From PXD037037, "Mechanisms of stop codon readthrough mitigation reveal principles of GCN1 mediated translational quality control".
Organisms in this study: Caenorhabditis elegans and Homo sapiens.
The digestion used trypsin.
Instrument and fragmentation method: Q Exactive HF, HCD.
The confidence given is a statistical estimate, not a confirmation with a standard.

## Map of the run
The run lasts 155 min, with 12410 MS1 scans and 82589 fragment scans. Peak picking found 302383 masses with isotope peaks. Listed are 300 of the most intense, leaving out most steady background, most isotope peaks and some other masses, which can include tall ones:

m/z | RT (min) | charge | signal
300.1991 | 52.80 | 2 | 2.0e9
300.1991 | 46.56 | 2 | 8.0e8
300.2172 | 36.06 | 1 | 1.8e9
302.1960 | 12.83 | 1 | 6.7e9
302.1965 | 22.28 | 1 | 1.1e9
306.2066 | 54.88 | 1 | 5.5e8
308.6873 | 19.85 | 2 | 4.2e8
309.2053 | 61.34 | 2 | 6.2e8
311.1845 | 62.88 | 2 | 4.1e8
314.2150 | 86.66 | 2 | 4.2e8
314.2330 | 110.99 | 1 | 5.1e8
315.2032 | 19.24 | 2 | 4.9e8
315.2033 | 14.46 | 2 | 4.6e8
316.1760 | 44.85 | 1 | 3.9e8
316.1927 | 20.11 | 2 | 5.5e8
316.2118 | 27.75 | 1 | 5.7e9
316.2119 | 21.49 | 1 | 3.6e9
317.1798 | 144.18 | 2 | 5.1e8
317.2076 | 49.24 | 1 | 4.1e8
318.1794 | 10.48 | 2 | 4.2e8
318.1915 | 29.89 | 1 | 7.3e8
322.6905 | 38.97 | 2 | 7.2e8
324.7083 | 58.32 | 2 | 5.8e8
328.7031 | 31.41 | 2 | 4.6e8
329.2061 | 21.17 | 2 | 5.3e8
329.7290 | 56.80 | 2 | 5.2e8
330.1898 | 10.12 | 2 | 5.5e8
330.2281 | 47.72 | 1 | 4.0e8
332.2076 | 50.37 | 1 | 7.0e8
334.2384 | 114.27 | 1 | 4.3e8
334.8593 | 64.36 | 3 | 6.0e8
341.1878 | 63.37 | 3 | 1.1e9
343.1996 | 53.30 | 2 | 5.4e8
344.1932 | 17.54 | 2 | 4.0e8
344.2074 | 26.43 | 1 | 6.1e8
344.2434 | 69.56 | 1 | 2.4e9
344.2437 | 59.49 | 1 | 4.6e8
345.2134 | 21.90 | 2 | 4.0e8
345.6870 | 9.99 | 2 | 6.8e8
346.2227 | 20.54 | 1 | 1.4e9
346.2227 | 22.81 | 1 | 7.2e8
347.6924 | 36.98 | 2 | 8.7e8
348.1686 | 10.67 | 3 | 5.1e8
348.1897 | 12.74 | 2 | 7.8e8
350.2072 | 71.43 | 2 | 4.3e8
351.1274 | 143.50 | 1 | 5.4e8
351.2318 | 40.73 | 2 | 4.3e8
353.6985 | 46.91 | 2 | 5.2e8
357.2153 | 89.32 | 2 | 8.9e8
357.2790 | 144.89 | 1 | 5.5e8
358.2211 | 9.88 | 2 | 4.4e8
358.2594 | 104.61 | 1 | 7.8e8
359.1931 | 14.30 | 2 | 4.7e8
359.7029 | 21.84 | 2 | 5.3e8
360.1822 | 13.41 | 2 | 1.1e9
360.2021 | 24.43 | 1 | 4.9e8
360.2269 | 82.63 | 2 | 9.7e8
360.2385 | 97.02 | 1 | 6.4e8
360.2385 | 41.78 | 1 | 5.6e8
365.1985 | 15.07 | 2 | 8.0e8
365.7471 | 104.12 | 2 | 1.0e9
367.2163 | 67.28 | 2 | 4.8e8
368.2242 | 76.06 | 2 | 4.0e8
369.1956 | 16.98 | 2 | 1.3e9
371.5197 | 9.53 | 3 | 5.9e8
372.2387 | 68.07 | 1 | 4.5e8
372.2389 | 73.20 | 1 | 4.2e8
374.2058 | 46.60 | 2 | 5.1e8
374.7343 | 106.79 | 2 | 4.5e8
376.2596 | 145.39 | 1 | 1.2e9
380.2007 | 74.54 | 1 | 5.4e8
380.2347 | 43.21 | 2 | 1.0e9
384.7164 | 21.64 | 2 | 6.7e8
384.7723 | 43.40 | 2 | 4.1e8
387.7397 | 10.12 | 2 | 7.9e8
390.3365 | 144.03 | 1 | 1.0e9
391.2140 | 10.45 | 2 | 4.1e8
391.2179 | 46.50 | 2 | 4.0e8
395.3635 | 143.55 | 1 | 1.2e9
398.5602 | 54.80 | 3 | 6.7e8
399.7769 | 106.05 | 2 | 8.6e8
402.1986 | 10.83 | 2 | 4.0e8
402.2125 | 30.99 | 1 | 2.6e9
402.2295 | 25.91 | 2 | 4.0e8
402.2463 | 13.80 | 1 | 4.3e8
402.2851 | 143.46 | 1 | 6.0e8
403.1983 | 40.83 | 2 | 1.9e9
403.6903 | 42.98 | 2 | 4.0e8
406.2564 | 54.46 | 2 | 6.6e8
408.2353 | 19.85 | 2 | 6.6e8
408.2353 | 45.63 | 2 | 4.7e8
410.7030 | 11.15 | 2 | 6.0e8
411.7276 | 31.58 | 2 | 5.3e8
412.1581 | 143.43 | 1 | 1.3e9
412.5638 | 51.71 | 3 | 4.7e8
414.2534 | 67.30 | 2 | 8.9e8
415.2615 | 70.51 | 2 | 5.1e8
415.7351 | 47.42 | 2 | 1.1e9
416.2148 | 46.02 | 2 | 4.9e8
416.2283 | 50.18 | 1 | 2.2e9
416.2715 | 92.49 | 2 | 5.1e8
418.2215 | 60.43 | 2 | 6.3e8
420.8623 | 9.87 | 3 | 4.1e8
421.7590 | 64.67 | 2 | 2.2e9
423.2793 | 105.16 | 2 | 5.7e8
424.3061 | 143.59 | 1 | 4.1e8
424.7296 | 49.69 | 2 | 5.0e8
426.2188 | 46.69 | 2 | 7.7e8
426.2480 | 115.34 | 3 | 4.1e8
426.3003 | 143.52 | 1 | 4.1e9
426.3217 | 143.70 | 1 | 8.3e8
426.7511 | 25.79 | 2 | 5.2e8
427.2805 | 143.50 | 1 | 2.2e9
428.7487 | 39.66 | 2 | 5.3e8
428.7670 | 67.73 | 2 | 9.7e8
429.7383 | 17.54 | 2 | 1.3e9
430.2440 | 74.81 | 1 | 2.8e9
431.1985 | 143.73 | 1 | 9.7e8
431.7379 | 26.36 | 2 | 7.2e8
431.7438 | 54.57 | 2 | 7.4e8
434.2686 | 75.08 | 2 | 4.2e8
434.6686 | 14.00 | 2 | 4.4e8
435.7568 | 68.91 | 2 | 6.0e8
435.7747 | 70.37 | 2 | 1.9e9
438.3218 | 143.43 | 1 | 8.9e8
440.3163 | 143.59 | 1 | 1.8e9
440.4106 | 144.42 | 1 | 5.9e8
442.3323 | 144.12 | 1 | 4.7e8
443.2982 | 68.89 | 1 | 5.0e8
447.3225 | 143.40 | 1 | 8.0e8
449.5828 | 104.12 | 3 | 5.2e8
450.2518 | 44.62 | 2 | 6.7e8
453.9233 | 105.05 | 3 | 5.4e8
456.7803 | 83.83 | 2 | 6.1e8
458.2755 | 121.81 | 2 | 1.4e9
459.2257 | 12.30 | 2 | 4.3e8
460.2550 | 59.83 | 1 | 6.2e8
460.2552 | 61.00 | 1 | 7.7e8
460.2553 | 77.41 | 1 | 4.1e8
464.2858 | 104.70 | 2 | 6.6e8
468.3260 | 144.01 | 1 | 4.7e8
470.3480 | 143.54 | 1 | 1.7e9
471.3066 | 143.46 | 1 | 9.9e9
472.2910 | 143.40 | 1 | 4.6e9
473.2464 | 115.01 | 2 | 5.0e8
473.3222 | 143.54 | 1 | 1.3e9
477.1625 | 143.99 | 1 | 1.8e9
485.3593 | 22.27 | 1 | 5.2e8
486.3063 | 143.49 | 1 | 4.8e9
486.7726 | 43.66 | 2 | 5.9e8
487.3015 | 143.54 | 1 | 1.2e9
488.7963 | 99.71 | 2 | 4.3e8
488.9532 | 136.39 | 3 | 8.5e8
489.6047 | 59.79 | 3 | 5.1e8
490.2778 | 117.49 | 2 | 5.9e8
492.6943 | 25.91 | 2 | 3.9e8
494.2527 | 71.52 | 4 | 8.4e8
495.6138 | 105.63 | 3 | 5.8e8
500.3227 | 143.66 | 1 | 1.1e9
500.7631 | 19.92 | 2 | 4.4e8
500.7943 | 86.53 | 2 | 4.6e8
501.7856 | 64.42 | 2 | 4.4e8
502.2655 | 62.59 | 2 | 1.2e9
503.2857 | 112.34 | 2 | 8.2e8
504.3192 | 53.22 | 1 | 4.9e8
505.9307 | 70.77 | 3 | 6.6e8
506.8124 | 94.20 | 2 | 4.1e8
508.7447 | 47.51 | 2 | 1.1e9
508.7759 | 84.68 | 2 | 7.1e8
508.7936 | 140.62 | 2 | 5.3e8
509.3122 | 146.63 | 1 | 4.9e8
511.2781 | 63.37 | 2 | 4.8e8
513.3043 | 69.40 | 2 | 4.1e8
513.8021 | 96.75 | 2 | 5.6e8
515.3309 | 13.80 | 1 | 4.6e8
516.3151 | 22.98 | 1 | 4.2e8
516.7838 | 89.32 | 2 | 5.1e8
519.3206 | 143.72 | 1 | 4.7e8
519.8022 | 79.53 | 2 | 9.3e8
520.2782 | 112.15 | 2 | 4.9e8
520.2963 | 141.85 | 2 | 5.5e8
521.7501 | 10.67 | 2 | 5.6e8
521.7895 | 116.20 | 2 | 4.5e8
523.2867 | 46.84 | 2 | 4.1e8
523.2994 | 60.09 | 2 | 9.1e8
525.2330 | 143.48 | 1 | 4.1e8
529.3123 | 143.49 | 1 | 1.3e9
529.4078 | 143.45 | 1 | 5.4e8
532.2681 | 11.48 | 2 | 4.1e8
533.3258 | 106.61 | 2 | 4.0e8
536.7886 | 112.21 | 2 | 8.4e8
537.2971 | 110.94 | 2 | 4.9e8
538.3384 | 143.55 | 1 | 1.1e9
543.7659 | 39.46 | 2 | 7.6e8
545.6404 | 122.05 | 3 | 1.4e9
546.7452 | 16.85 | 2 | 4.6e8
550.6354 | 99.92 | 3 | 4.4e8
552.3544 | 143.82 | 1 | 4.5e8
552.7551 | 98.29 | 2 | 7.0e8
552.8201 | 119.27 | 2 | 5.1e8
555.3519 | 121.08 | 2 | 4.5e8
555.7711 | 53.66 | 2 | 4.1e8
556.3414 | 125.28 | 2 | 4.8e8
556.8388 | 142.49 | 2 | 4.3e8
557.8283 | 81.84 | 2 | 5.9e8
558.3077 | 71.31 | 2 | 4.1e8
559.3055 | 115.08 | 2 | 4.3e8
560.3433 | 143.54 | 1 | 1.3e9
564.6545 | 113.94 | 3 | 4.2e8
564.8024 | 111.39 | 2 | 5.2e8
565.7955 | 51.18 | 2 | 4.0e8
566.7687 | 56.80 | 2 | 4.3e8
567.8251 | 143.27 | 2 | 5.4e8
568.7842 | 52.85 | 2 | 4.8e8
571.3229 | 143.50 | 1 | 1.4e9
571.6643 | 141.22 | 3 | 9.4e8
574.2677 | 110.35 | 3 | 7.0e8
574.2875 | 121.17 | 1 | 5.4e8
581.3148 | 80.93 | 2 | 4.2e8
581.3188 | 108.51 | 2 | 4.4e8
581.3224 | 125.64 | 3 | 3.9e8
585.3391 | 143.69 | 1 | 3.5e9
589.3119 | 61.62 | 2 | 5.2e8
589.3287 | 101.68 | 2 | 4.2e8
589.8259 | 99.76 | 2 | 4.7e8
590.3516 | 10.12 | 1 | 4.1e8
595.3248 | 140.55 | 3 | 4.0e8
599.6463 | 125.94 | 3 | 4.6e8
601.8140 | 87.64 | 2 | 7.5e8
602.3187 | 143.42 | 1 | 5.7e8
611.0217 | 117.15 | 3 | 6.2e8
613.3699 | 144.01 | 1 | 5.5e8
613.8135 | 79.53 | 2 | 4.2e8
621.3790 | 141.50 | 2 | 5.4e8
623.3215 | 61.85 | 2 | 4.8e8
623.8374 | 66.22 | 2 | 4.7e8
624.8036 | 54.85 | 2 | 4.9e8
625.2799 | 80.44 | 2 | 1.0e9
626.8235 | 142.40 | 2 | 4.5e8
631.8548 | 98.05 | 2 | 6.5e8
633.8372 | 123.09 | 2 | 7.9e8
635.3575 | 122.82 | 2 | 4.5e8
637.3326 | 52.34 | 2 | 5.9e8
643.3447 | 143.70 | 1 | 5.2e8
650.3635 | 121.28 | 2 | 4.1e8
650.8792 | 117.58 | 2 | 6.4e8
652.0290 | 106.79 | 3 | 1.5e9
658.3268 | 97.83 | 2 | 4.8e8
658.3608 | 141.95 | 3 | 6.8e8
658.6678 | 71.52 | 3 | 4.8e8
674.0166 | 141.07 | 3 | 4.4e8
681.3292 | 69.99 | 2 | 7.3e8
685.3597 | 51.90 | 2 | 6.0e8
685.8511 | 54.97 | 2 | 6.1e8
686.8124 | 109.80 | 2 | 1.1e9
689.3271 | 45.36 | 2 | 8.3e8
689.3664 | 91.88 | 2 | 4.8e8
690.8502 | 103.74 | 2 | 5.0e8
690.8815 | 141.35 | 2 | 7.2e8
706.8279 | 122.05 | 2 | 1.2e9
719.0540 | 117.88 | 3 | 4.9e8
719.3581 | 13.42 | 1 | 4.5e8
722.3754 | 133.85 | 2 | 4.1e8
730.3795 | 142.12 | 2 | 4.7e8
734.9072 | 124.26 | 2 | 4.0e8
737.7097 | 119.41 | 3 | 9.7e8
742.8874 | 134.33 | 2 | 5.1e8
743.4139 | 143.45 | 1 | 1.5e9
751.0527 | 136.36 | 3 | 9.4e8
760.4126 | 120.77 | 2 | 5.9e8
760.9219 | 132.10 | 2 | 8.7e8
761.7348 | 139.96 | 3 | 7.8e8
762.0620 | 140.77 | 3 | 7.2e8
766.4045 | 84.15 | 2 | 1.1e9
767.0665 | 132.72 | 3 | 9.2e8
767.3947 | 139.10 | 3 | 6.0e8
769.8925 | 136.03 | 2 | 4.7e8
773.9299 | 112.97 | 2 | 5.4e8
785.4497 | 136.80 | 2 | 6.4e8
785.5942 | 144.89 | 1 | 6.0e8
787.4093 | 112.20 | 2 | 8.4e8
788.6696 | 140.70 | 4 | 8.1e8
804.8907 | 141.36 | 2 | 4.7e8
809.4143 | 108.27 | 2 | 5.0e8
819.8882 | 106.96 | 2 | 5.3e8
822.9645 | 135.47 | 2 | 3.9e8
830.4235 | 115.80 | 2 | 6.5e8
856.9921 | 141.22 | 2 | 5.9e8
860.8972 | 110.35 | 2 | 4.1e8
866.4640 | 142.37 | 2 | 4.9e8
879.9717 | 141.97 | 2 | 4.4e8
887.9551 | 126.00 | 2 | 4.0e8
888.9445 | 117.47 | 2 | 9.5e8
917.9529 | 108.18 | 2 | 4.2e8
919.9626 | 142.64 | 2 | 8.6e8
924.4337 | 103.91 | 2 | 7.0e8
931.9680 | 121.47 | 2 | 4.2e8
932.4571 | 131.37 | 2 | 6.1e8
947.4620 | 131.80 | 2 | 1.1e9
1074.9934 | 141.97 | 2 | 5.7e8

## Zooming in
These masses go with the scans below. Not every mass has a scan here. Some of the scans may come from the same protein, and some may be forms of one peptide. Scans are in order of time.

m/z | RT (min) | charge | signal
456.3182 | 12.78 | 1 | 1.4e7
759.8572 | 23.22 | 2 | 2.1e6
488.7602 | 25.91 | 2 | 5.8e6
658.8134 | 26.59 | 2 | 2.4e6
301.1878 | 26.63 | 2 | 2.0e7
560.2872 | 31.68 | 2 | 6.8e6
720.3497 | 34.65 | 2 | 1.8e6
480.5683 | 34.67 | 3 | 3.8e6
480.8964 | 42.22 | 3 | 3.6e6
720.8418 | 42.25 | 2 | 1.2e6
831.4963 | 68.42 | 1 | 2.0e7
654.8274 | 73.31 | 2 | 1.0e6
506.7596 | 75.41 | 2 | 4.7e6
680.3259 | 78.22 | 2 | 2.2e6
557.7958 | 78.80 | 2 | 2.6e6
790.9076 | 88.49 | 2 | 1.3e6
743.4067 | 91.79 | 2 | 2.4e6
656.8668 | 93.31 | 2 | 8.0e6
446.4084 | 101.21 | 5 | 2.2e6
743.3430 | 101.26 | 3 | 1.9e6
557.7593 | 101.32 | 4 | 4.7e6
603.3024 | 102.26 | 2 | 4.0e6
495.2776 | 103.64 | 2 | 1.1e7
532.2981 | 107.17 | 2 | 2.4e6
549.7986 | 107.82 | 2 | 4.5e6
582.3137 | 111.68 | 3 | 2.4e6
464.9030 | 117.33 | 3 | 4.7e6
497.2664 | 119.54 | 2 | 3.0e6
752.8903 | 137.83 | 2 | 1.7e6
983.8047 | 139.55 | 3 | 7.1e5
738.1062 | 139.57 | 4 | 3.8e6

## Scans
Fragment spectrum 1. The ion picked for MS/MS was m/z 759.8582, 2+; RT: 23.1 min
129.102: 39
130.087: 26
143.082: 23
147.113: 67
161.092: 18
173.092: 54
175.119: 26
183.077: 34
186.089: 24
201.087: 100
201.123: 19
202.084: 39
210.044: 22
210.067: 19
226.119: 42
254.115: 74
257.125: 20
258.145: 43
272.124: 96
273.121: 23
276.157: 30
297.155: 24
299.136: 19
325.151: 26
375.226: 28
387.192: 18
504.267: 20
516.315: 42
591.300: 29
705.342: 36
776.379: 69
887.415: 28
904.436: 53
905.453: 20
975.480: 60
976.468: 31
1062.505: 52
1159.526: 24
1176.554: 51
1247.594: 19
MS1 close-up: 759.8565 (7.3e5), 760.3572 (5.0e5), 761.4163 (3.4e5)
Fragment ions: 147.113 y1 +K, 276.157 y2 +E, 375.226 y3 +V, 504.267 y4 +E, 591.300 y5 +S, 705.342 y6 +N, 776.379 y7 +A, 904.436 y8 +Q, 975.480 y9 +A, 1062.505 y10 +S, 1176.554 y11 +N, 1247.594 y12 +A, 201.087 b2 +EA, 272.124 b3 +A, 129.102 y1-H2O, 130.087 y1-NH3, 258.145 y2-H2O, 887.415 y8-NH3, 1159.526 y11-NH3, 183.077 b2-H2O, 254.115 b3-H2O, 325.151 b4-H2O, 173.092 a2, 143.082 int(AA), 186.089 int(AN), 202.084 int(NS), 257.125 int(AAN), 273.121 int(ANS)
Proposed peptide: EAAANSAQANSEVEK
Probability correct: 0.99
From: Protein Phosphatase Four Regulatory subunit (ppfr-2, P91198)

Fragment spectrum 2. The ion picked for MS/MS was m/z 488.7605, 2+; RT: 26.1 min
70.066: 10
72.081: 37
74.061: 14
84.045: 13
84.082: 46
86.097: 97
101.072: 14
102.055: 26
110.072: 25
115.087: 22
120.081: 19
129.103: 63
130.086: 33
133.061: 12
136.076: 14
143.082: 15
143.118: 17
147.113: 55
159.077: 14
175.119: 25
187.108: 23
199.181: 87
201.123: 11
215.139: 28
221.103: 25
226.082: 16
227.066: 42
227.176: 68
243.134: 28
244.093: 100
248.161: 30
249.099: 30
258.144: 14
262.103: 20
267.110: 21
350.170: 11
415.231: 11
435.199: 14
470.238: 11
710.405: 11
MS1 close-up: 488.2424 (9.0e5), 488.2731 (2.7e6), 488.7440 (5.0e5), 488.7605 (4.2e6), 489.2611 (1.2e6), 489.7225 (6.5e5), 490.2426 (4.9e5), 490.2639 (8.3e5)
Fragment ions: 147.113 y1 +K, 248.161 y2 +T, 710.405 y6, 267.110 b2 +EH, 129.103 y1-H2O, 130.086 y1-NH3, 415.231 y7-H2O 2+, 249.099 b2-H2O, 435.199 b4-H2O, 102.055 a1, 350.170 int(SVY), 72.081 imm(V), 74.061 imm(T), 84.045 imm(E-H2O), 84.082 imm(K-NH3), 86.097 imm(L/I), 110.072 imm(H), 136.076 imm(Y)
Proposed peptide: EHSVYLTK
Probability correct: 0.90
From: Aspartate aminotransferase (got-2.2, Q17994)

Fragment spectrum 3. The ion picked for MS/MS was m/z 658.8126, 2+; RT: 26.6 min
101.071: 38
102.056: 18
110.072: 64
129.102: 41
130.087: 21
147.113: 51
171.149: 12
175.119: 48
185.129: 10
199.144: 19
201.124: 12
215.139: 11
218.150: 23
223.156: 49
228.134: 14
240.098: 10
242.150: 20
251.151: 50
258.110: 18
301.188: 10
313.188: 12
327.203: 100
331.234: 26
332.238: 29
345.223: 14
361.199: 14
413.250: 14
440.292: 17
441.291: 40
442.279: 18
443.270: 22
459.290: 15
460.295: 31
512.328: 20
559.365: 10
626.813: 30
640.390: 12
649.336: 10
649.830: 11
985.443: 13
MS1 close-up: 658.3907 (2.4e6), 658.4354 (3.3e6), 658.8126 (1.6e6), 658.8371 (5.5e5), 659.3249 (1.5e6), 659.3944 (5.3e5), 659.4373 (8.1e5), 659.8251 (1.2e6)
Fragment ions: 147.113 y1 +K, 251.151 b2 +HL, 129.102 y1-H2O, 130.087 y1-NH3, 361.199 b3-H2O, 223.156 a2, 626.813 precursor-CH4SO 2+, 101.071 imm(Q), 102.056 imm(E), 110.072 imm(H)
Proposed peptide: HLQM[Oxidation]GLEESEK
Probability correct: 0.60
Runners-up: anything else (0.40)
From: EF-hand domain-containing protein (mlc-7, Q69Z12), if the peptide is right

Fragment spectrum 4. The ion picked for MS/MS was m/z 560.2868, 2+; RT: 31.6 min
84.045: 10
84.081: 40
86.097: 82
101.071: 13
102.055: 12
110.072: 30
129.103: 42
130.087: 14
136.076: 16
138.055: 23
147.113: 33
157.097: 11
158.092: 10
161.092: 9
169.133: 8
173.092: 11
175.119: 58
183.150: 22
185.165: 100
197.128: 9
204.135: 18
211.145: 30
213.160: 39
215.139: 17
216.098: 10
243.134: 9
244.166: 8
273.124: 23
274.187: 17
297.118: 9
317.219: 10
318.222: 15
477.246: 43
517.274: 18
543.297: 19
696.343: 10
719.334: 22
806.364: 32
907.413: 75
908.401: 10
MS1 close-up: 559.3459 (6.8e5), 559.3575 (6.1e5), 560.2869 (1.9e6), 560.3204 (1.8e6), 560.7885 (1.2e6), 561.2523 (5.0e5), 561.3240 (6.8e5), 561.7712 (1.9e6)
Fragment ions: 175.119 y1 +R, 274.187 y2 +V, 517.274 y4 +NE, 719.334 y6 +SD, 806.364 y7 +S, 907.413 y8 +T, 213.160 b2 +VL, 158.092 y1-NH3, 185.165 a2, 197.128 int(LT-H2O), 215.139 int(LT), 84.045 imm(E-H2O), 86.097 imm(L/I), 102.055 imm(E)
Proposed peptide: VLTSSDNEVR
Probability correct: 0.99
From: DUF7087 domain-containing protein (CELE_F17E9.5, O61521)

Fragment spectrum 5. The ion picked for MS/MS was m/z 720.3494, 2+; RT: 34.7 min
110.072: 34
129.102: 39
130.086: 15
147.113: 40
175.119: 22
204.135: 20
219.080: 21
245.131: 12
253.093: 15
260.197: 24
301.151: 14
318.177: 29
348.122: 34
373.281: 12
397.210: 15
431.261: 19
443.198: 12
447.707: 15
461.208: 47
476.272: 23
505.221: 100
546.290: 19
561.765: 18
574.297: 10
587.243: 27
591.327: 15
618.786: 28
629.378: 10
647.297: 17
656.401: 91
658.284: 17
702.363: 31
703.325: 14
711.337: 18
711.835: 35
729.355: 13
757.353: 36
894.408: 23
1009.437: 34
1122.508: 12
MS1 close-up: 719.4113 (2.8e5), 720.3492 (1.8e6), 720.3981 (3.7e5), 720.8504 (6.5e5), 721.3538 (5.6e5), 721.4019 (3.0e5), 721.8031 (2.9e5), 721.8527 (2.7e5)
Fragment ions: 147.113 y1 +K, 204.135 y2 +G, 318.177 y3 +N, 431.261 y4 +L, 546.290 y5 +D, 587.243 b5, 658.284 b6 +A, 757.353 b7 +V, 894.408 b8 +H, 447.707 b8 2+, 1009.437 b9 +D, 505.221 b9 2+, 1122.508 b10 +L, 561.765 b10 2+, 618.786 b11 2+ +N, 647.297 b12 2+ +G, 129.102 y1-H2O, 130.086 y1-NH3, 301.151 y3-NH3, 729.355 a7, 711.337 precursor-H2O 2+, 711.835 precursor-NH3 2+, 253.093 int(HD), 110.072 imm(H)
Proposed peptide: RDAEDAVHDLNGK
Probability correct: 0.99
From: Probable splicing factor, arginine/serine-rich 1 (rsp-1, Q23121)

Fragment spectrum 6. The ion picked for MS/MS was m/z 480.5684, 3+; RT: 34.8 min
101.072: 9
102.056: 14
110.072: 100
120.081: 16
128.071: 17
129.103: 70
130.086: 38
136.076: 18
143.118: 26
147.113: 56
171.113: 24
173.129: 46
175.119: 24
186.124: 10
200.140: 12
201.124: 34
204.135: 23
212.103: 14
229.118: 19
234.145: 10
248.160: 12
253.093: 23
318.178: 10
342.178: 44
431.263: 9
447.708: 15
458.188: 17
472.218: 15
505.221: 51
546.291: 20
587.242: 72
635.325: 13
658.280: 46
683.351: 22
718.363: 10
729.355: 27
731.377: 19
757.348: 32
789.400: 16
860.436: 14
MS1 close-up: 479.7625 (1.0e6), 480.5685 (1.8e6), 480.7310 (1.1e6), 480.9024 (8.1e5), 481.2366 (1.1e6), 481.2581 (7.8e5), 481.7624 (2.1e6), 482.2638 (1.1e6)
The same neutral mass as scan 5, in a different charge state and at about the same time. Recurring here: scan 5's b7, b8 2+, b9 2+, y1, y2, y3, y4 and y5.
Fragment ions: 147.113 y1 +K, 204.135 y2 +G, 318.178 y3 +N, 431.263 y4 +L, 546.291 y5 +D, 683.351 y6 +H, 342.178 y6 2+, 472.218 b4, 587.242 b5 +D, 658.280 b6 +A, 757.348 b7 +V, 447.708 b8 2+ +H, 505.221 b9 2+ +D, 129.103 y1-H2O, 130.086 y1-NH3, 186.124 y2-H2O, 729.355 a7, 143.118 int(AV-CO), 171.113 int(AV), 201.124 int(DL-CO), 229.118 int(DL), 253.093 int(HD), 102.056 imm(E), 110.072 imm(H)
Proposed peptide: RDAEDAVHDLNGK
Probability correct: 0.99
From: Probable splicing factor, arginine/serine-rich 1 (rsp-1, Q23121)

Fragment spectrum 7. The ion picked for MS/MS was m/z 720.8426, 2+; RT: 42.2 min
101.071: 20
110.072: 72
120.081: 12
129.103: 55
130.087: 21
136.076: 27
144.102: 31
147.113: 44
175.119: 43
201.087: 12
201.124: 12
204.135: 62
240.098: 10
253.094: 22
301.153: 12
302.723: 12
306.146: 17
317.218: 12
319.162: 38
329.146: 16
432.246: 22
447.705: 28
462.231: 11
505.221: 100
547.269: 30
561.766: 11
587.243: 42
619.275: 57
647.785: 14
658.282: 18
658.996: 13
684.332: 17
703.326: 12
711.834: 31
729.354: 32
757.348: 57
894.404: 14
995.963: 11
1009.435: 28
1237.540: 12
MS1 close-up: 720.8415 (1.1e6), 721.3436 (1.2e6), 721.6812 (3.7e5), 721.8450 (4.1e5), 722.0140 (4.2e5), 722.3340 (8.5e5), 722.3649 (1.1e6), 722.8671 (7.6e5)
Against scan 5, the neutral mass is about 0.99 Da heavier. The peaks in common include scan 5's b7, b8, b8 2+, b9, b9 2+, b10 2+, y1 and y2. Shifted by that mass, divided by the ion's charge: scan 5's b11 2+ to 619.275, b12 2+ to 647.785, y3 to 319.162, y4 to 432.246, y5 to 547.269.
Fragment ions: 147.113 y1 +K, 204.135 y2 +G, 319.162 y3 +N[Deamidated], 432.246 y4 +L, 547.269 y5 +D, 684.332 y6 +H, 587.243 b5, 658.282 b6 +A, 757.348 b7 +V, 894.404 b8 +H, 447.705 b8 2+, 1009.435 b9 +D, 505.221 b9 2+, 561.766 b10 2+ +L, 1237.540 b11 +N[Deamidated], 619.275 b11 2+, 647.785 b12 2+ +G, 129.103 y1-H2O, 130.087 y1-NH3, 301.153 y3-H2O, 729.354 a7, 711.834 precursor-H2O 2+, 201.087 int(AE), 253.094 int(HD), 110.072 imm(H)
Proposed peptide: RDAEDAVHDLN[Deamidated]GK
Probability correct: 0.99
From: Probable splicing factor, arginine/serine-rich 1 (rsp-1, Q23121)

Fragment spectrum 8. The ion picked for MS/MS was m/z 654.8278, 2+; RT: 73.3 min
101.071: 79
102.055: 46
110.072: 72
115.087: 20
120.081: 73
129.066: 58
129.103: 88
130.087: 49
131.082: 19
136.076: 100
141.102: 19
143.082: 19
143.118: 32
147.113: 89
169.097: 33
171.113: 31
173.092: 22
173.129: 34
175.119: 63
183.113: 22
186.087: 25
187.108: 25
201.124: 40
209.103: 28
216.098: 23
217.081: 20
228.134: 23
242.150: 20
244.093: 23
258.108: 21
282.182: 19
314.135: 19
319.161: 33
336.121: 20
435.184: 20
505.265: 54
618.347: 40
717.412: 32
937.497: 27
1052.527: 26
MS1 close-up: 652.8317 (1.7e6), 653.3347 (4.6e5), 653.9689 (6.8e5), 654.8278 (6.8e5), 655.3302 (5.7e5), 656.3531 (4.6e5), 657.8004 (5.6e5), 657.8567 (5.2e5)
Fragment ions: 147.113 y1 +K, 319.161 y3 +GD, 505.265 y5 +SV, 618.347 y6 +I, 717.412 y7 +V, 937.497 y9 +GY, 1052.527 y10 +D, 129.066 b2 +AG, 129.103 y1-H2O, 130.087 y1-NH3, 101.071 a2, 336.121 int(DGY), 435.184 int(DGYV), 136.076 imm(Y)
Proposed peptide: AGQDGYVISVGDK
Probability correct: 0.99
From: Putative ATP-dependent RNA helicase ZK686.2 (ZK686.2, P34668)

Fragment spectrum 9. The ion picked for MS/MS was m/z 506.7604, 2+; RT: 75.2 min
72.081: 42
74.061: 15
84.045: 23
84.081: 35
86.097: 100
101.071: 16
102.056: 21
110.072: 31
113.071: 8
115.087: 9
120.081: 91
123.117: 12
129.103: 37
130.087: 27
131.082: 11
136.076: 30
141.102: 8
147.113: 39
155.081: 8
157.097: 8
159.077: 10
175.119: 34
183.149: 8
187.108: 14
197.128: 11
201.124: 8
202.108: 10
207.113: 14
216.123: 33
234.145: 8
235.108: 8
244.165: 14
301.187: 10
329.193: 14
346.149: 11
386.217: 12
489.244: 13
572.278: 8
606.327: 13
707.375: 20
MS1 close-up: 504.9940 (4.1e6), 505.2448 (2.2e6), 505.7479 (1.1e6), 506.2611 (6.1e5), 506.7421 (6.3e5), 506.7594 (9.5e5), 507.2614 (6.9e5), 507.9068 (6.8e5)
Fragment ions: 147.113 y1 +K, 244.165 y2 +P, 301.187 y3 +G, 606.327 y6 +SFA, 707.375 y7 +T, 159.077 b2 +AS, 129.103 y1-H2O, 130.087 y1-NH3, 131.082 a2, 74.061 imm(T), 84.081 imm(K-NH3), 120.081 imm(F)
Proposed peptide: ASFTSFAGPK
Probability correct: 0.99
From: N-acyl-phosphatidylethanolamine-hydrolyzing phospholipase D 2 (nape-2, Q965X9) (or a close relative)

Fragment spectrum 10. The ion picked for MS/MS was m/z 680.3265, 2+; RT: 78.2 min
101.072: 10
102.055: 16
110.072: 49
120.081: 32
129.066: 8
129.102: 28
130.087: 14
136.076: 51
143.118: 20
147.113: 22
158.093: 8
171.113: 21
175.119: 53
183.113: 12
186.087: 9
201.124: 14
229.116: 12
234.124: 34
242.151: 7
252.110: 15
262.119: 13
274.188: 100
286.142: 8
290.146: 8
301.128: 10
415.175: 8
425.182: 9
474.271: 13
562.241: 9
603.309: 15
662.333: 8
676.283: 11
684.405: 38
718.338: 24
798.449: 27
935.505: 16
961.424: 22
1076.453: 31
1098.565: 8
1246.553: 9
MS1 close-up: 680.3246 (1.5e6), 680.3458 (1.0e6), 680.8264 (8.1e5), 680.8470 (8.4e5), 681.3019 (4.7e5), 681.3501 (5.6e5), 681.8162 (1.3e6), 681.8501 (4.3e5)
Fragment ions: 175.119 y1 +R, 290.146 y2 +D, 474.271 y4 +AL, 603.309 y5 +E, 718.338 y6 +D, 961.424 y8 +NE, 1076.453 y9 +D, 1246.553 y11 +GI, 171.113 b2 +LG, 158.093 y1-NH3, 143.118 a2, 286.142 int(GID), 102.055 imm(E)
Proposed peptide: LGIDNEDEALDR
Probability correct: 0.99
From: MARVEL domain-containing protein (CELE_Y79H2A.2, Q9U1R9)
Probable second peptide in the scan: NFYHNPVVDVR/2 at m/z 680.35, with 262.119 b2, 274.188 y2, 425.182 b3, 562.241 b4, 676.283 b5, 684.405 y6, 798.449 y7, 935.505 y8, 1098.565 y9

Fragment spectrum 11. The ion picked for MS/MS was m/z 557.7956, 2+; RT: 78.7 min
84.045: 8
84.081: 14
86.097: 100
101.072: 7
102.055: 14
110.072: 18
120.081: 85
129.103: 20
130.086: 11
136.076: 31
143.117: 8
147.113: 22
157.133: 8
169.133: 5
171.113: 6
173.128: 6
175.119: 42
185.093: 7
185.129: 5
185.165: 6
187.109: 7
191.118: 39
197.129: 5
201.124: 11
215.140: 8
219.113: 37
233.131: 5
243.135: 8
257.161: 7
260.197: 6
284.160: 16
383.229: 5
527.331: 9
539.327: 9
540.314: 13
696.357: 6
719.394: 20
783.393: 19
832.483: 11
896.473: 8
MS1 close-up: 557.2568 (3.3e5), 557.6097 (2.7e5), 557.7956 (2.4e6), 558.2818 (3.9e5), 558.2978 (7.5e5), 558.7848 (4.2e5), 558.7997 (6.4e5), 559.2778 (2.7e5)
Fragment ions: 147.113 y1 +K, 260.197 y2 +L, 696.357 y6, 783.393 y7 +S, 896.473 y8 +I, 219.113 b2 +FA, 129.103 y1-H2O, 130.086 y1-NH3, 719.394 y7-CH4SO, 191.118 a2, 157.133 int(AI-CO), 173.128 int(IS-CO), 185.129 int(AI), 197.129 int(TL-H2O), 201.124 int(IS), 215.140 int(TL), 84.081 imm(K-NH3), 86.097 imm(L/I), 120.081 imm(F)
Proposed peptide: FAISSM[Oxidation]TTLK
Probability correct: 0.99
From: MARVEL domain-containing protein (CELE_Y79H2A.2, Q9U1R9)

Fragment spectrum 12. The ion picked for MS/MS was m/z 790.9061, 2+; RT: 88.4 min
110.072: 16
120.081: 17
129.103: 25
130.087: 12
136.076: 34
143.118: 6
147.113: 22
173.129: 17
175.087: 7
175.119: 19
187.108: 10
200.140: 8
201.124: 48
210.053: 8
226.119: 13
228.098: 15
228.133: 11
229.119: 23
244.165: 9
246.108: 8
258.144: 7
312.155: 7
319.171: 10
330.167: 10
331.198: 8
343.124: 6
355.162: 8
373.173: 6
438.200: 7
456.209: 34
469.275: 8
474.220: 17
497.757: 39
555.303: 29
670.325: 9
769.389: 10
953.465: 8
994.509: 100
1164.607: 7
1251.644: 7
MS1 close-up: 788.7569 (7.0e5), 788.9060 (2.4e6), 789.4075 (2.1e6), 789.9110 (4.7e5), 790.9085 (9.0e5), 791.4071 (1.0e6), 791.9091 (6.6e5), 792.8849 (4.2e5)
Fragment ions: 175.119 y1 +R, 319.171 y3 +SG, 555.303 y5 +HV, 670.325 y6 +D, 769.389 y7 +V, 994.509 y9 +PQ, 497.757 y9 2+, 1164.607 y11 +GI, 1251.644 y12 +S, 229.119 b2 +DI, 330.167 b3 +T, 474.220 b5 +SG, 312.155 b3-H2O, 456.209 b5-H2O, 201.124 a2, 187.108 int(VS), 200.140 int(QV-CO), 226.119 int(PQ), 228.098 int(TSG-H2O), 228.133 int(QV), 246.108 int(TSG), 258.144 int(SGI), 110.072 imm(H)
Proposed peptide: DITSGIPQVDHVSGR
Probability correct: 0.99
From: Putative ATP-dependent RNA helicase ZK686.2 (ZK686.2, P34668)

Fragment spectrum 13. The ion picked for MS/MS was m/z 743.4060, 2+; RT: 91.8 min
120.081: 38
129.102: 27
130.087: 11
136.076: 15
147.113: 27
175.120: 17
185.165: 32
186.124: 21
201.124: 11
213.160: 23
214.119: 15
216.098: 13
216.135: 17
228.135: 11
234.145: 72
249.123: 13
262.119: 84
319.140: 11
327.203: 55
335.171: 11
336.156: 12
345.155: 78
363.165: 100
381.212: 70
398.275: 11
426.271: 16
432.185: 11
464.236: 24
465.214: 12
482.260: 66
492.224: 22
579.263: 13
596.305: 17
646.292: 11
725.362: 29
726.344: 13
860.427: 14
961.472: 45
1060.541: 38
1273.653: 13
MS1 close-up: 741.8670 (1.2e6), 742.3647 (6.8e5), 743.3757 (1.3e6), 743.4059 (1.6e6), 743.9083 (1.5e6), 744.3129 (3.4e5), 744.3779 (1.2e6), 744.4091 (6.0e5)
Fragment ions: 175.120 y1 +R, 646.292 y6, 860.427 y8 +TI, 961.472 y9 +T, 1060.541 y10 +V, 1273.653 y12 +NV, 213.160 b2 +VI, 327.203 b3 +N, 426.271 b4 +V, 185.165 a2, 398.275 a4
Proposed peptide: VINVVTTINENGGR
Probability correct: 0.99
From: Protein Phosphatase Four Regulatory subunit (ppfr-2, P91198)

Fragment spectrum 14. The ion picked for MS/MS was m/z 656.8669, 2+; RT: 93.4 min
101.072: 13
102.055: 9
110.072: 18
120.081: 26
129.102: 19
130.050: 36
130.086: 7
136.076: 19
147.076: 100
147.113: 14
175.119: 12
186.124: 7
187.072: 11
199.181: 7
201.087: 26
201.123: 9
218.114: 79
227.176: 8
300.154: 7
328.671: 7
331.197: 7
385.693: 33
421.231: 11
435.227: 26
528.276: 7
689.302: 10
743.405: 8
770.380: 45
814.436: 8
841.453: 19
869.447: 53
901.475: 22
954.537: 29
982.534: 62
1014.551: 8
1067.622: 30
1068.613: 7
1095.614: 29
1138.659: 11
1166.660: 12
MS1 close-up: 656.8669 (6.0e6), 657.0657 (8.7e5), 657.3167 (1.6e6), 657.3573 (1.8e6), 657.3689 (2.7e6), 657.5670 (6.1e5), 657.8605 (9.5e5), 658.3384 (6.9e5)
Fragment ions: 147.076 y1 +Q, 218.114 y2 +A, 331.197 y3 +I, 528.276 b4, 328.671 b5 2+ +Q, 770.380 b6 +N, 385.693 b6 2+, 869.447 b7 +V, 435.227 b7 2+, 982.534 b8 +I, 1095.614 b9 +I, 1166.660 b10 +A, 130.050 y1-NH3, 201.087 y2-NH3, 841.453 a7, 954.537 a8, 1067.622 a9, 1138.659 a10, 199.181 int(II-CO), 227.176 int(II), 101.072 imm(Q), 102.055 imm(E)
Proposed peptide: REELQNVIIAQ
Probability correct: 0.99
From: Large ribosomal subunit protein eL36 (rpl-36, P49181)

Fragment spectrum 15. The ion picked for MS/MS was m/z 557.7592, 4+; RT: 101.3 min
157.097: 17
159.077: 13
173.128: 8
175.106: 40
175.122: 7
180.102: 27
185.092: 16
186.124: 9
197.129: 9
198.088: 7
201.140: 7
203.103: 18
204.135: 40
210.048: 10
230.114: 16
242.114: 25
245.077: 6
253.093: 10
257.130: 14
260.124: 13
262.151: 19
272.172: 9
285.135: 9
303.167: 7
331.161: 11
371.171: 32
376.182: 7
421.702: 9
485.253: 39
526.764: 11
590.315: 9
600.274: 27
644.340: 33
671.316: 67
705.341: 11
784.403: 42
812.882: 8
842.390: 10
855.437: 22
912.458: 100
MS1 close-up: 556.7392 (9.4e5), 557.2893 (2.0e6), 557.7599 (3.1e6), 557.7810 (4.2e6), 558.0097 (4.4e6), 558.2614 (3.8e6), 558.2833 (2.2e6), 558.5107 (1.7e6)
Fragment ions: 204.135 y2 +GK, 376.182 y4 +GD, 590.315 y6 +TL, 705.341 y7 +D, 842.390 y8 +H, 421.702 y8 2+, 812.882 y14 2+, 371.171 b6 2+, 186.124 y2-H2O, 197.129 b2-CH4SO
Proposed peptide: LM[Oxidation]DEVHDVFHFHDTLGDGK
Probability correct: 0.90
From: EF-hand domain-containing protein (mlc-7, Q69Z12)
Probable second peptide in the scan: TTGALADYFR/2 at m/z 557.78, with 203.103 b2, 260.124 b3, 331.161 b4, 485.253 y3, 600.274 y4, 671.316 y5, 784.403 y6, 855.437 y7, 912.458 y8

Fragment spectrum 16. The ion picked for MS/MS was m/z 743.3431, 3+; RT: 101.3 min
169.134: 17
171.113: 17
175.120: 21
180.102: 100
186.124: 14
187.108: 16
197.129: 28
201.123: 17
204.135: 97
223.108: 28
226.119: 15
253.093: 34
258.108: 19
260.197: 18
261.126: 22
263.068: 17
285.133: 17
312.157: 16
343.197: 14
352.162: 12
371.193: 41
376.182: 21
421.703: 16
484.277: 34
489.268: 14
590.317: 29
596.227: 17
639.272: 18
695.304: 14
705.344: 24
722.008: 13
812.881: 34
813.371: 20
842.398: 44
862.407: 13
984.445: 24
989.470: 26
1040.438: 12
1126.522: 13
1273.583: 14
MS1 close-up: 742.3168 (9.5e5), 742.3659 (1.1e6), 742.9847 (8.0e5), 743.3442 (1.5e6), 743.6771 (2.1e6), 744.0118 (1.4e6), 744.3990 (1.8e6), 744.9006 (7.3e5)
The same neutral mass as scan 15, at another charge and at about the same time. Shared peaks include scan 15's y2, y4, y6, y7, y8, y8 2+ and y14 2+.
Fragment ions: 204.135 y2 +GK, 376.182 y4 +GD, 489.268 y5 +L, 590.317 y6 +T, 705.344 y7 +D, 842.398 y8 +H, 421.703 y8 2+, 989.470 y9 +F, 1126.522 y10 +H, 1273.583 y11 +F, 812.881 y14 2+ +HDV, 862.407 y15 2+ +V, 984.445 y17 2+ +DE, 261.126 b2 +LM[Oxidation], 186.124 y2-H2O, 187.108 y2-NH3, 197.129 b2-CH4SO, 312.157 b3-CH4SO, 722.008 precursor-CH4SO 3+, 171.113 int(LG), 253.093 int(HD), 263.068 int(M[Oxidation]D), 285.133 int(FH), 352.162 int(VHD)
Proposed peptide: LM[Oxidation]DEVHDVFHFHDTLGDGK
Probability correct: 0.99
From: EF-hand domain-containing protein (mlc-7, Q69Z12)

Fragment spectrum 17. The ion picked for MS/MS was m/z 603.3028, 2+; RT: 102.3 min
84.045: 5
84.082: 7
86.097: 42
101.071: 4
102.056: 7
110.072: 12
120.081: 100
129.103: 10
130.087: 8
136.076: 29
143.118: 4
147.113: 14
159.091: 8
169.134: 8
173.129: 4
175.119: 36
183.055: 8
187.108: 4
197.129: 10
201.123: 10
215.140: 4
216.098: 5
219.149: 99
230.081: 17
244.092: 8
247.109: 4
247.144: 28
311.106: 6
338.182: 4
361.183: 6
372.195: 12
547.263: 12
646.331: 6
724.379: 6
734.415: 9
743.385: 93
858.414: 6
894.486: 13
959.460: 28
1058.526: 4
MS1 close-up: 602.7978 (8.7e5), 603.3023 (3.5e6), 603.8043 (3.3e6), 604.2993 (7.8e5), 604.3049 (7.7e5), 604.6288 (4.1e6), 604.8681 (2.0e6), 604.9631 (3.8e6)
Fragment ions: 175.119 y1 +R, 361.183 y3 +AD, 547.263 y4 +W, 646.331 y5 +V, 743.385 y6 +P, 372.195 y6 2+, 858.414 y7 +D, 959.460 y8 +T, 1058.526 y9 +V, 247.144 b2 +FV, 219.149 a2, 169.134 int(PV-CO), 173.129 int(VT-CO), 197.129 int(PV), 201.123 int(VT), 120.081 imm(F), 159.091 imm(W)
Proposed peptide: FVTDPVWADR
Probability correct: 0.99
From: N-acyl-phosphatidylethanolamine-hydrolyzing phospholipase D 2 (nape-2, Q965X9) (or a close relative)

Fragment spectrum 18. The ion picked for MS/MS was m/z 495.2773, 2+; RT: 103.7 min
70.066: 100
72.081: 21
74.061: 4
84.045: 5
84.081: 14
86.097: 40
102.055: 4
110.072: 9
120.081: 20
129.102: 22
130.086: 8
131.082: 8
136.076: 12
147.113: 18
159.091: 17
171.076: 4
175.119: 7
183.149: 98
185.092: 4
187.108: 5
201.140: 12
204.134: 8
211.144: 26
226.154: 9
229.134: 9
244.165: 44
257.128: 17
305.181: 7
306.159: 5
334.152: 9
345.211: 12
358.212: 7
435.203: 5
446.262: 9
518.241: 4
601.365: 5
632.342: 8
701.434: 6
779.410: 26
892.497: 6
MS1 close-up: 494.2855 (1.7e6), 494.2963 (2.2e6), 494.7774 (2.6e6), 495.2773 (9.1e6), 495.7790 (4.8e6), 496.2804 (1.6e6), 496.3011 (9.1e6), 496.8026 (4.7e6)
Fragment ions: 147.113 y1 +K, 244.165 y2 +P, 345.211 y3 +T, 446.262 y4 +T, 632.342 y5 +W, 779.410 y6 +F, 892.497 y7 +I, 211.144 b2 +PI, 358.212 b3 +F, 129.102 y1-H2O, 130.086 y1-NH3, 226.154 y2-H2O, 183.149 a2, 435.203 int(FWT), 70.066 imm(P), 74.061 imm(T), 84.081 imm(K-NH3), 86.097 imm(L/I), 120.081 imm(F), 159.091 imm(W)
Proposed peptide: PIFWTTPK
Probability correct: 0.99
From: MARVEL domain-containing protein (CELE_Y79H2A.2, Q9U1R9)

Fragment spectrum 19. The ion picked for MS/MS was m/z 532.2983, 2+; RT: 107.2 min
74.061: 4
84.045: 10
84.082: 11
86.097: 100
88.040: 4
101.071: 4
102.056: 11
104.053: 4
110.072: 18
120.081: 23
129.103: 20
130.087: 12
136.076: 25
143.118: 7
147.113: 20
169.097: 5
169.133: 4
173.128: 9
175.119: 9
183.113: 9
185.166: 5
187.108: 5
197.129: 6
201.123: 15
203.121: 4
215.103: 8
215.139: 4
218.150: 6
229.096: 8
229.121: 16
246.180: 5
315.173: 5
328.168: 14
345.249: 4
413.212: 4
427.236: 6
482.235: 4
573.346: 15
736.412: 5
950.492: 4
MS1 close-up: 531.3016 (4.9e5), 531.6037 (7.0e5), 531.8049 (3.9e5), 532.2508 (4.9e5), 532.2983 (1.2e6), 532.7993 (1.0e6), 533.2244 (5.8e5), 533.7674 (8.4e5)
Fragment ions: 147.113 y1 +K, 246.180 y2 +V, 345.249 y3 +V, 573.346 y5 +PM, 736.412 y6 +Y, 950.492 y8 +DV, 229.121 b2 +ID, 129.103 y1-H2O, 130.087 y1-NH3, 201.123 a2, 187.108 int(DV-CO), 215.103 int(DV), 328.168 int(PMV), 427.236 int(PMVV), 84.082 imm(K-NH3), 86.097 imm(L/I), 88.040 imm(D), 104.053 imm(M), 136.076 imm(Y)
Proposed peptide: IDVYPMVVK
Probability correct: 0.99
From: Protein Phosphatase Four Regulatory subunit (ppfr-2, P91198)

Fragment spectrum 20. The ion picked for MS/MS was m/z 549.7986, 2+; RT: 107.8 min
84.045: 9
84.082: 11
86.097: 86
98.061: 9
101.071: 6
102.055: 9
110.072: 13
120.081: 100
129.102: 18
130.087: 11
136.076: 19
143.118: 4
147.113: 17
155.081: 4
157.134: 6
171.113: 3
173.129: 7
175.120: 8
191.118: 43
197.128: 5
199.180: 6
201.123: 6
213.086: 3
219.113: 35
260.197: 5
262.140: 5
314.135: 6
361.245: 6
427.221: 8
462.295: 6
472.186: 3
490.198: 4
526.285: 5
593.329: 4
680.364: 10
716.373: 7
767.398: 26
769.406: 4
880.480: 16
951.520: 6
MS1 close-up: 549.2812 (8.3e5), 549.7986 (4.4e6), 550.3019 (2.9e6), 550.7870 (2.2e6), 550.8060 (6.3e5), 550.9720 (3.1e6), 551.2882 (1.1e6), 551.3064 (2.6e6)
Against scan 11, the neutral mass is about 15.99 Da lighter. Recurring here: that scan's b2, y1 and y2. Moved by the same mass: scan 11's y6 to 680.364, y7 to 767.398, y8 to 880.480.
Fragment ions: 147.113 y1 +K, 260.197 y2 +L, 361.245 y3 +T, 462.295 y4 +T, 593.329 y5 +M, 680.364 y6 +S, 767.398 y7 +S, 880.480 y8 +I, 951.520 y9 +A, 219.113 b2 +FA, 129.102 y1-H2O, 130.087 y1-NH3, 191.118 a2, 173.129 int(IS-CO), 201.123 int(IS), 84.082 imm(K-NH3), 86.097 imm(L/I), 120.081 imm(F)
Proposed peptide: FAISSMTTLK
Probability correct: 0.99
From: MARVEL domain-containing protein (CELE_Y79H2A.2, Q9U1R9)

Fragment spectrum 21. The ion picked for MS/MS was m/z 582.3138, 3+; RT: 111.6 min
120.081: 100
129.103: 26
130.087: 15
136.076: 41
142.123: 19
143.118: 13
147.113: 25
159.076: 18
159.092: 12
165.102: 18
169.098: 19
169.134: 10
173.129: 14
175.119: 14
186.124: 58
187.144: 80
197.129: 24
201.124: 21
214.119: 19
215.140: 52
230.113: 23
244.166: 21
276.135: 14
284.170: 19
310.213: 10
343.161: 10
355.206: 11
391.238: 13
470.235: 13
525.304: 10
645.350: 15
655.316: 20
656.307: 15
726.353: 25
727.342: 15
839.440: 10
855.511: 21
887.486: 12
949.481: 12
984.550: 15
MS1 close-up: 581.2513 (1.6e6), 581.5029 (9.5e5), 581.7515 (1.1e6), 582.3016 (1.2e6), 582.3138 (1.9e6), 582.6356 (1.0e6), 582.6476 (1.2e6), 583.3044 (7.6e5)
Fragment ions: 147.113 y1 +K, 244.166 y2 +P, 855.511 y8, 984.550 y9 +E, 645.350 y12 2+ +TGF, 214.119 b2 +NV, 343.161 b3 +E, 129.103 y1-H2O, 130.087 y1-NH3, 186.124 a2, 120.081 imm(F)
Proposed peptide: NVEITGFEGEGVRIPK
Probability correct: 0.90
Runners-up: LTLSTQFNLAANDAHK isolated at M+1 (0.05)
From: 5-cytosine rRNA methyltransferase nsun-4 (nsun-4, Q95XR2)

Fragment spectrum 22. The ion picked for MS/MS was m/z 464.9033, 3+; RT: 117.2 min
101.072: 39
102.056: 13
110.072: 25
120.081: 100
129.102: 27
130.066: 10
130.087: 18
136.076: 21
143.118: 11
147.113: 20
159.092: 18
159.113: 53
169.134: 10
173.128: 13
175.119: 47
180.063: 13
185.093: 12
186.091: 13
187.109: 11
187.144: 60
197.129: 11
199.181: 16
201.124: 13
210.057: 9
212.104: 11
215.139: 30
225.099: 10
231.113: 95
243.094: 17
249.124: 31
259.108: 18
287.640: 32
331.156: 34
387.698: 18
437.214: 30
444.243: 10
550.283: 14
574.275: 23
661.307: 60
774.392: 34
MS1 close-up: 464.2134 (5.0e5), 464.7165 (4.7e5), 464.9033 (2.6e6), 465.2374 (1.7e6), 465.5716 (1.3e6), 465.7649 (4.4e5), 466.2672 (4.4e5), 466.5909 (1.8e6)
Fragment ions: 175.119 y1 +R, 437.214 y3 +FD, 574.275 y4 +H, 287.640 y4 2+, 661.307 y5 +S, 331.156 y5 2+, 774.392 y6 +L, 387.698 y6 2+, 444.243 y7 2+ +L, 550.283 y9-NH3 2+, 259.108 b2-H2O, 102.056 a1, 249.124 a2, 173.128 int(LS-CO), 187.144 int(TL-CO), 197.129 int(TL-H2O), 201.124 int(LS), 215.139 int(TL), 225.099 int(SH), 101.072 imm(Q), 110.072 imm(H), 120.081 imm(F)
Proposed peptide: EFQTLLSHFDR
Probability correct: 0.99
From: EF-hand domain-containing protein (mlc-7, Q69Z12)

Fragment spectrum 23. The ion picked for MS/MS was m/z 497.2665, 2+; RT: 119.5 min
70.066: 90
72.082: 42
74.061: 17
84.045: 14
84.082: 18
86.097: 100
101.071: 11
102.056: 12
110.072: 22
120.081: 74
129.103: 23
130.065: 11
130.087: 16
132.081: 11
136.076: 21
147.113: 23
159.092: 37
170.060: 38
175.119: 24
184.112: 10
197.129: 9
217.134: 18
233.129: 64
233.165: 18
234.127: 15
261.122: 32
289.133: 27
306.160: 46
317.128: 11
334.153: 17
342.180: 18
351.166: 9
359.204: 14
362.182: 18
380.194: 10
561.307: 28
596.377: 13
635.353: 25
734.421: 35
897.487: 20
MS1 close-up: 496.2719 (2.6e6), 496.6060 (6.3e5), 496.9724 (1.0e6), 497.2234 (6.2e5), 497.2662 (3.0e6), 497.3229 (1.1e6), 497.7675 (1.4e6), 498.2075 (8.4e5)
Fragment ions: 147.113 y1 +K, 351.166 y3 +GM[Oxidation], 561.307 y5 +PL, 334.153 b2 +WF, 129.103 y1-H2O, 130.087 y1-NH3, 596.377 y6-CH4SO, 306.160 a2, 197.129 int(VP), 70.066 imm(P), 72.082 imm(V), 84.082 imm(K-NH3), 86.097 imm(L/I), 120.081 imm(F), 159.092 imm(W)
Proposed peptide: WFVPLGM[Oxidation]K
Probability correct: 0.95
From: N-acyl-phosphatidylethanolamine-hydrolyzing phospholipase D 2 (nape-2, Q965X9)

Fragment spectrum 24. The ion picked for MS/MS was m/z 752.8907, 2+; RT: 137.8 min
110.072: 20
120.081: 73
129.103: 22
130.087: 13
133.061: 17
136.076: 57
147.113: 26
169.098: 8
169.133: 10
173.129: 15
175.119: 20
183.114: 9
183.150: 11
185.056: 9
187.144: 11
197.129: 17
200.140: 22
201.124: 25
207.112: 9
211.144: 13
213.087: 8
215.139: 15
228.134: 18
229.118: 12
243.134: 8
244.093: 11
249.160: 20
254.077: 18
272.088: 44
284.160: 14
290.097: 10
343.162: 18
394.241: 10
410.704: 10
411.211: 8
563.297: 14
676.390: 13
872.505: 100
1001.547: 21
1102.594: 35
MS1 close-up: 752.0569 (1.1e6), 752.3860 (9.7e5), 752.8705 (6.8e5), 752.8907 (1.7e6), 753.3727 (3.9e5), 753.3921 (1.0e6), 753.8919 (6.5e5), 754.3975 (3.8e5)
Fragment ions: 175.119 y1 +R, 563.297 y5, 872.505 y8 +PVI, 1001.547 y9 +E, 1102.594 y10 +T, 290.097 b3 +DSS, 185.056 b2-H2O, 272.088 b3-H2O
Proposed peptide: DSSLTEPVISGMLR
Probability correct: 0.99
From: Serine/threonine protein phosphatase 2A regulatory subunit (pptr-2, A9UJN4)

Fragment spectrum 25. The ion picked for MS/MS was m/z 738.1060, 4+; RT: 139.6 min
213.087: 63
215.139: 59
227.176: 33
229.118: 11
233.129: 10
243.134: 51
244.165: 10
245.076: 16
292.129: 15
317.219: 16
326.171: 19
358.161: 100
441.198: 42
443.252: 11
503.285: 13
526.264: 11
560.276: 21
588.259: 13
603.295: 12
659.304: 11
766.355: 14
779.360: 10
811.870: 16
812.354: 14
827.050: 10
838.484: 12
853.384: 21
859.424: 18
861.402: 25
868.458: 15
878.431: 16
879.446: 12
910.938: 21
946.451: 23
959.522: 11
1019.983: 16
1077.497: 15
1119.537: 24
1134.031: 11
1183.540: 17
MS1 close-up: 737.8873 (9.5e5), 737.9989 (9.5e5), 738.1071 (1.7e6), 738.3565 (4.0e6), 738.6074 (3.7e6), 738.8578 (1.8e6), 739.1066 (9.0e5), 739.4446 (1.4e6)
Fragment ions: 317.219 y3 +AVK, 503.285 y5 +AD, 868.458 y8 +HLD, 811.870 y14 2+, 861.402 y15 2+ +V, 910.938 y16 2+ +V, 946.451 y17 2+ +A, 1019.983 y18 2+ +F, 1077.497 y19 2+ +D, 1134.031 y20 2+ +L, 827.050 y22 3+ +PD, 243.134 b2 +LE, 358.161 b3 +D, 215.139 a2, 213.087 int(PD), 229.118 int(DL), 245.076 int(ED), 326.171 int(DLP), 441.198 int(DLPD), 659.304 int(PDLDFA)
Proposed peptide: LEDLPDLDFAVVSHDHYDHLDADAVK
Probability correct: 0.99
From: N-acyl-phosphatidylethanolamine-hydrolyzing phospholipase D 2 (nape-2, Q965X9) (or a close relative)

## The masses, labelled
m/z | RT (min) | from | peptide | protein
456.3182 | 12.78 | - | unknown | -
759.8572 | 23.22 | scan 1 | EAAANSAQANSEVEK | ppfr-2
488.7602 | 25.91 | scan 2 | EHSVYLTK | got-2.2
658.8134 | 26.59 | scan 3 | HLQM[Oxidation]GLEESEK (uncertain) | mlc-7, if the peptide is right
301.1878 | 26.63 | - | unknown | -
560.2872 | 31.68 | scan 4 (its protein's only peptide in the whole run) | VLTSSDNEVR | DUF7087 domain-containing protein (O61521) (rests on one peptide)
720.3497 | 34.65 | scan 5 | RDAEDAVHDLNGK | rsp-1
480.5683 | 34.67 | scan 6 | RDAEDAVHDLNGK | rsp-1
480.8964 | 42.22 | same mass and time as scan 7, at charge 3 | RDAEDAVHDLN[Deamidated]GK | rsp-1
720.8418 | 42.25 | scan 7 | RDAEDAVHDLN[Deamidated]GK | rsp-1
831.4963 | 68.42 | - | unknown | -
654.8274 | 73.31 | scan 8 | AGQDGYVISVGDK | ZK686.2
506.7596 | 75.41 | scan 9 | ASFTSFAGPK | nape-2 (or a close relative)
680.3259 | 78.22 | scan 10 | LGIDNEDEALDR | MARVEL domain-containing protein (Q9U1R9)
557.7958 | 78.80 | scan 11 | FAISSM[Oxidation]TTLK | MARVEL domain-containing protein (Q9U1R9)
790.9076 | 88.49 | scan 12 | DITSGIPQVDHVSGR | ZK686.2
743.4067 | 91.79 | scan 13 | VINVVTTINENGGR | ppfr-2
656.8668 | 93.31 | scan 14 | REELQNVIIAQ | rpl-36
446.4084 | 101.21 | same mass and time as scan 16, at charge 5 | LM[Oxidation]DEVHDVFHFHDTLGDGK | mlc-7
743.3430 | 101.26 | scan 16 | LM[Oxidation]DEVHDVFHFHDTLGDGK | mlc-7
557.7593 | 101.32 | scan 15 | LM[Oxidation]DEVHDVFHFHDTLGDGK | mlc-7
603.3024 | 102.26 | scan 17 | FVTDPVWADR | nape-2 (or a close relative)
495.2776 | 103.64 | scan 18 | PIFWTTPK | MARVEL domain-containing protein (Q9U1R9)
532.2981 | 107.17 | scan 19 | IDVYPMVVK | ppfr-2
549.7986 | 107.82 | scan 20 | FAISSMTTLK | MARVEL domain-containing protein (Q9U1R9)
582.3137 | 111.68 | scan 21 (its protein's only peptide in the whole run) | NVEITGFEGEGVRIPK | nsun-4 (rests on one peptide)
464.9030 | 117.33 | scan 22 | EFQTLLSHFDR | mlc-7
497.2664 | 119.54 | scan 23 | WFVPLGM[Oxidation]K | nape-2
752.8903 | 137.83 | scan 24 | DSSLTEPVISGMLR | pptr-2
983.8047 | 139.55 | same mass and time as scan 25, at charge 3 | LEDLPDLDFAVVSHDHYDHLDADAVK | nape-2 (or a close relative)
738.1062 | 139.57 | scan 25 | LEDLPDLDFAVVSHDHYDHLDADAVK | nape-2 (or a close relative)

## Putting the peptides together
- Scans 1, 13 and 19: 3 peptides of Protein Phosphatase Four Regulatory subunit (ppfr-2, P91198). These scans cover residues 16-24, 114-128 and 205-218 of its 378 residues.
- Scans 8 and 12: 2 peptides of Putative ATP-dependent RNA helicase ZK686.2 (ZK686.2, P34668). These scans cover residues 350-364 and 493-505 of its 593 residues.
- Scans 9, 17, 23 and 25: 4 peptides of N-acyl-phosphatidylethanolamine-hydrolyzing phospholipase D 2 (nape-2, Q965X9). These scans cover residues 101-120, 129-154 and 165-172 of its 355 residues. 3 of the peptides could also come from a close relative.
- Scans 10, 11, 18 and 20: 3 peptides of MARVEL domain-containing protein (CELE_Y79H2A.2, Q9U1R9). These scans cover residues 2-9, 98-107 and 110-121 of its 167 residues.
- Scans 15, 16 and 22: 2 peptides of EF-hand domain-containing protein (mlc-7, Q69Z12). These scans cover residues 6-24 and 83-93 of its 153 residues. Scan 3 may belong here too.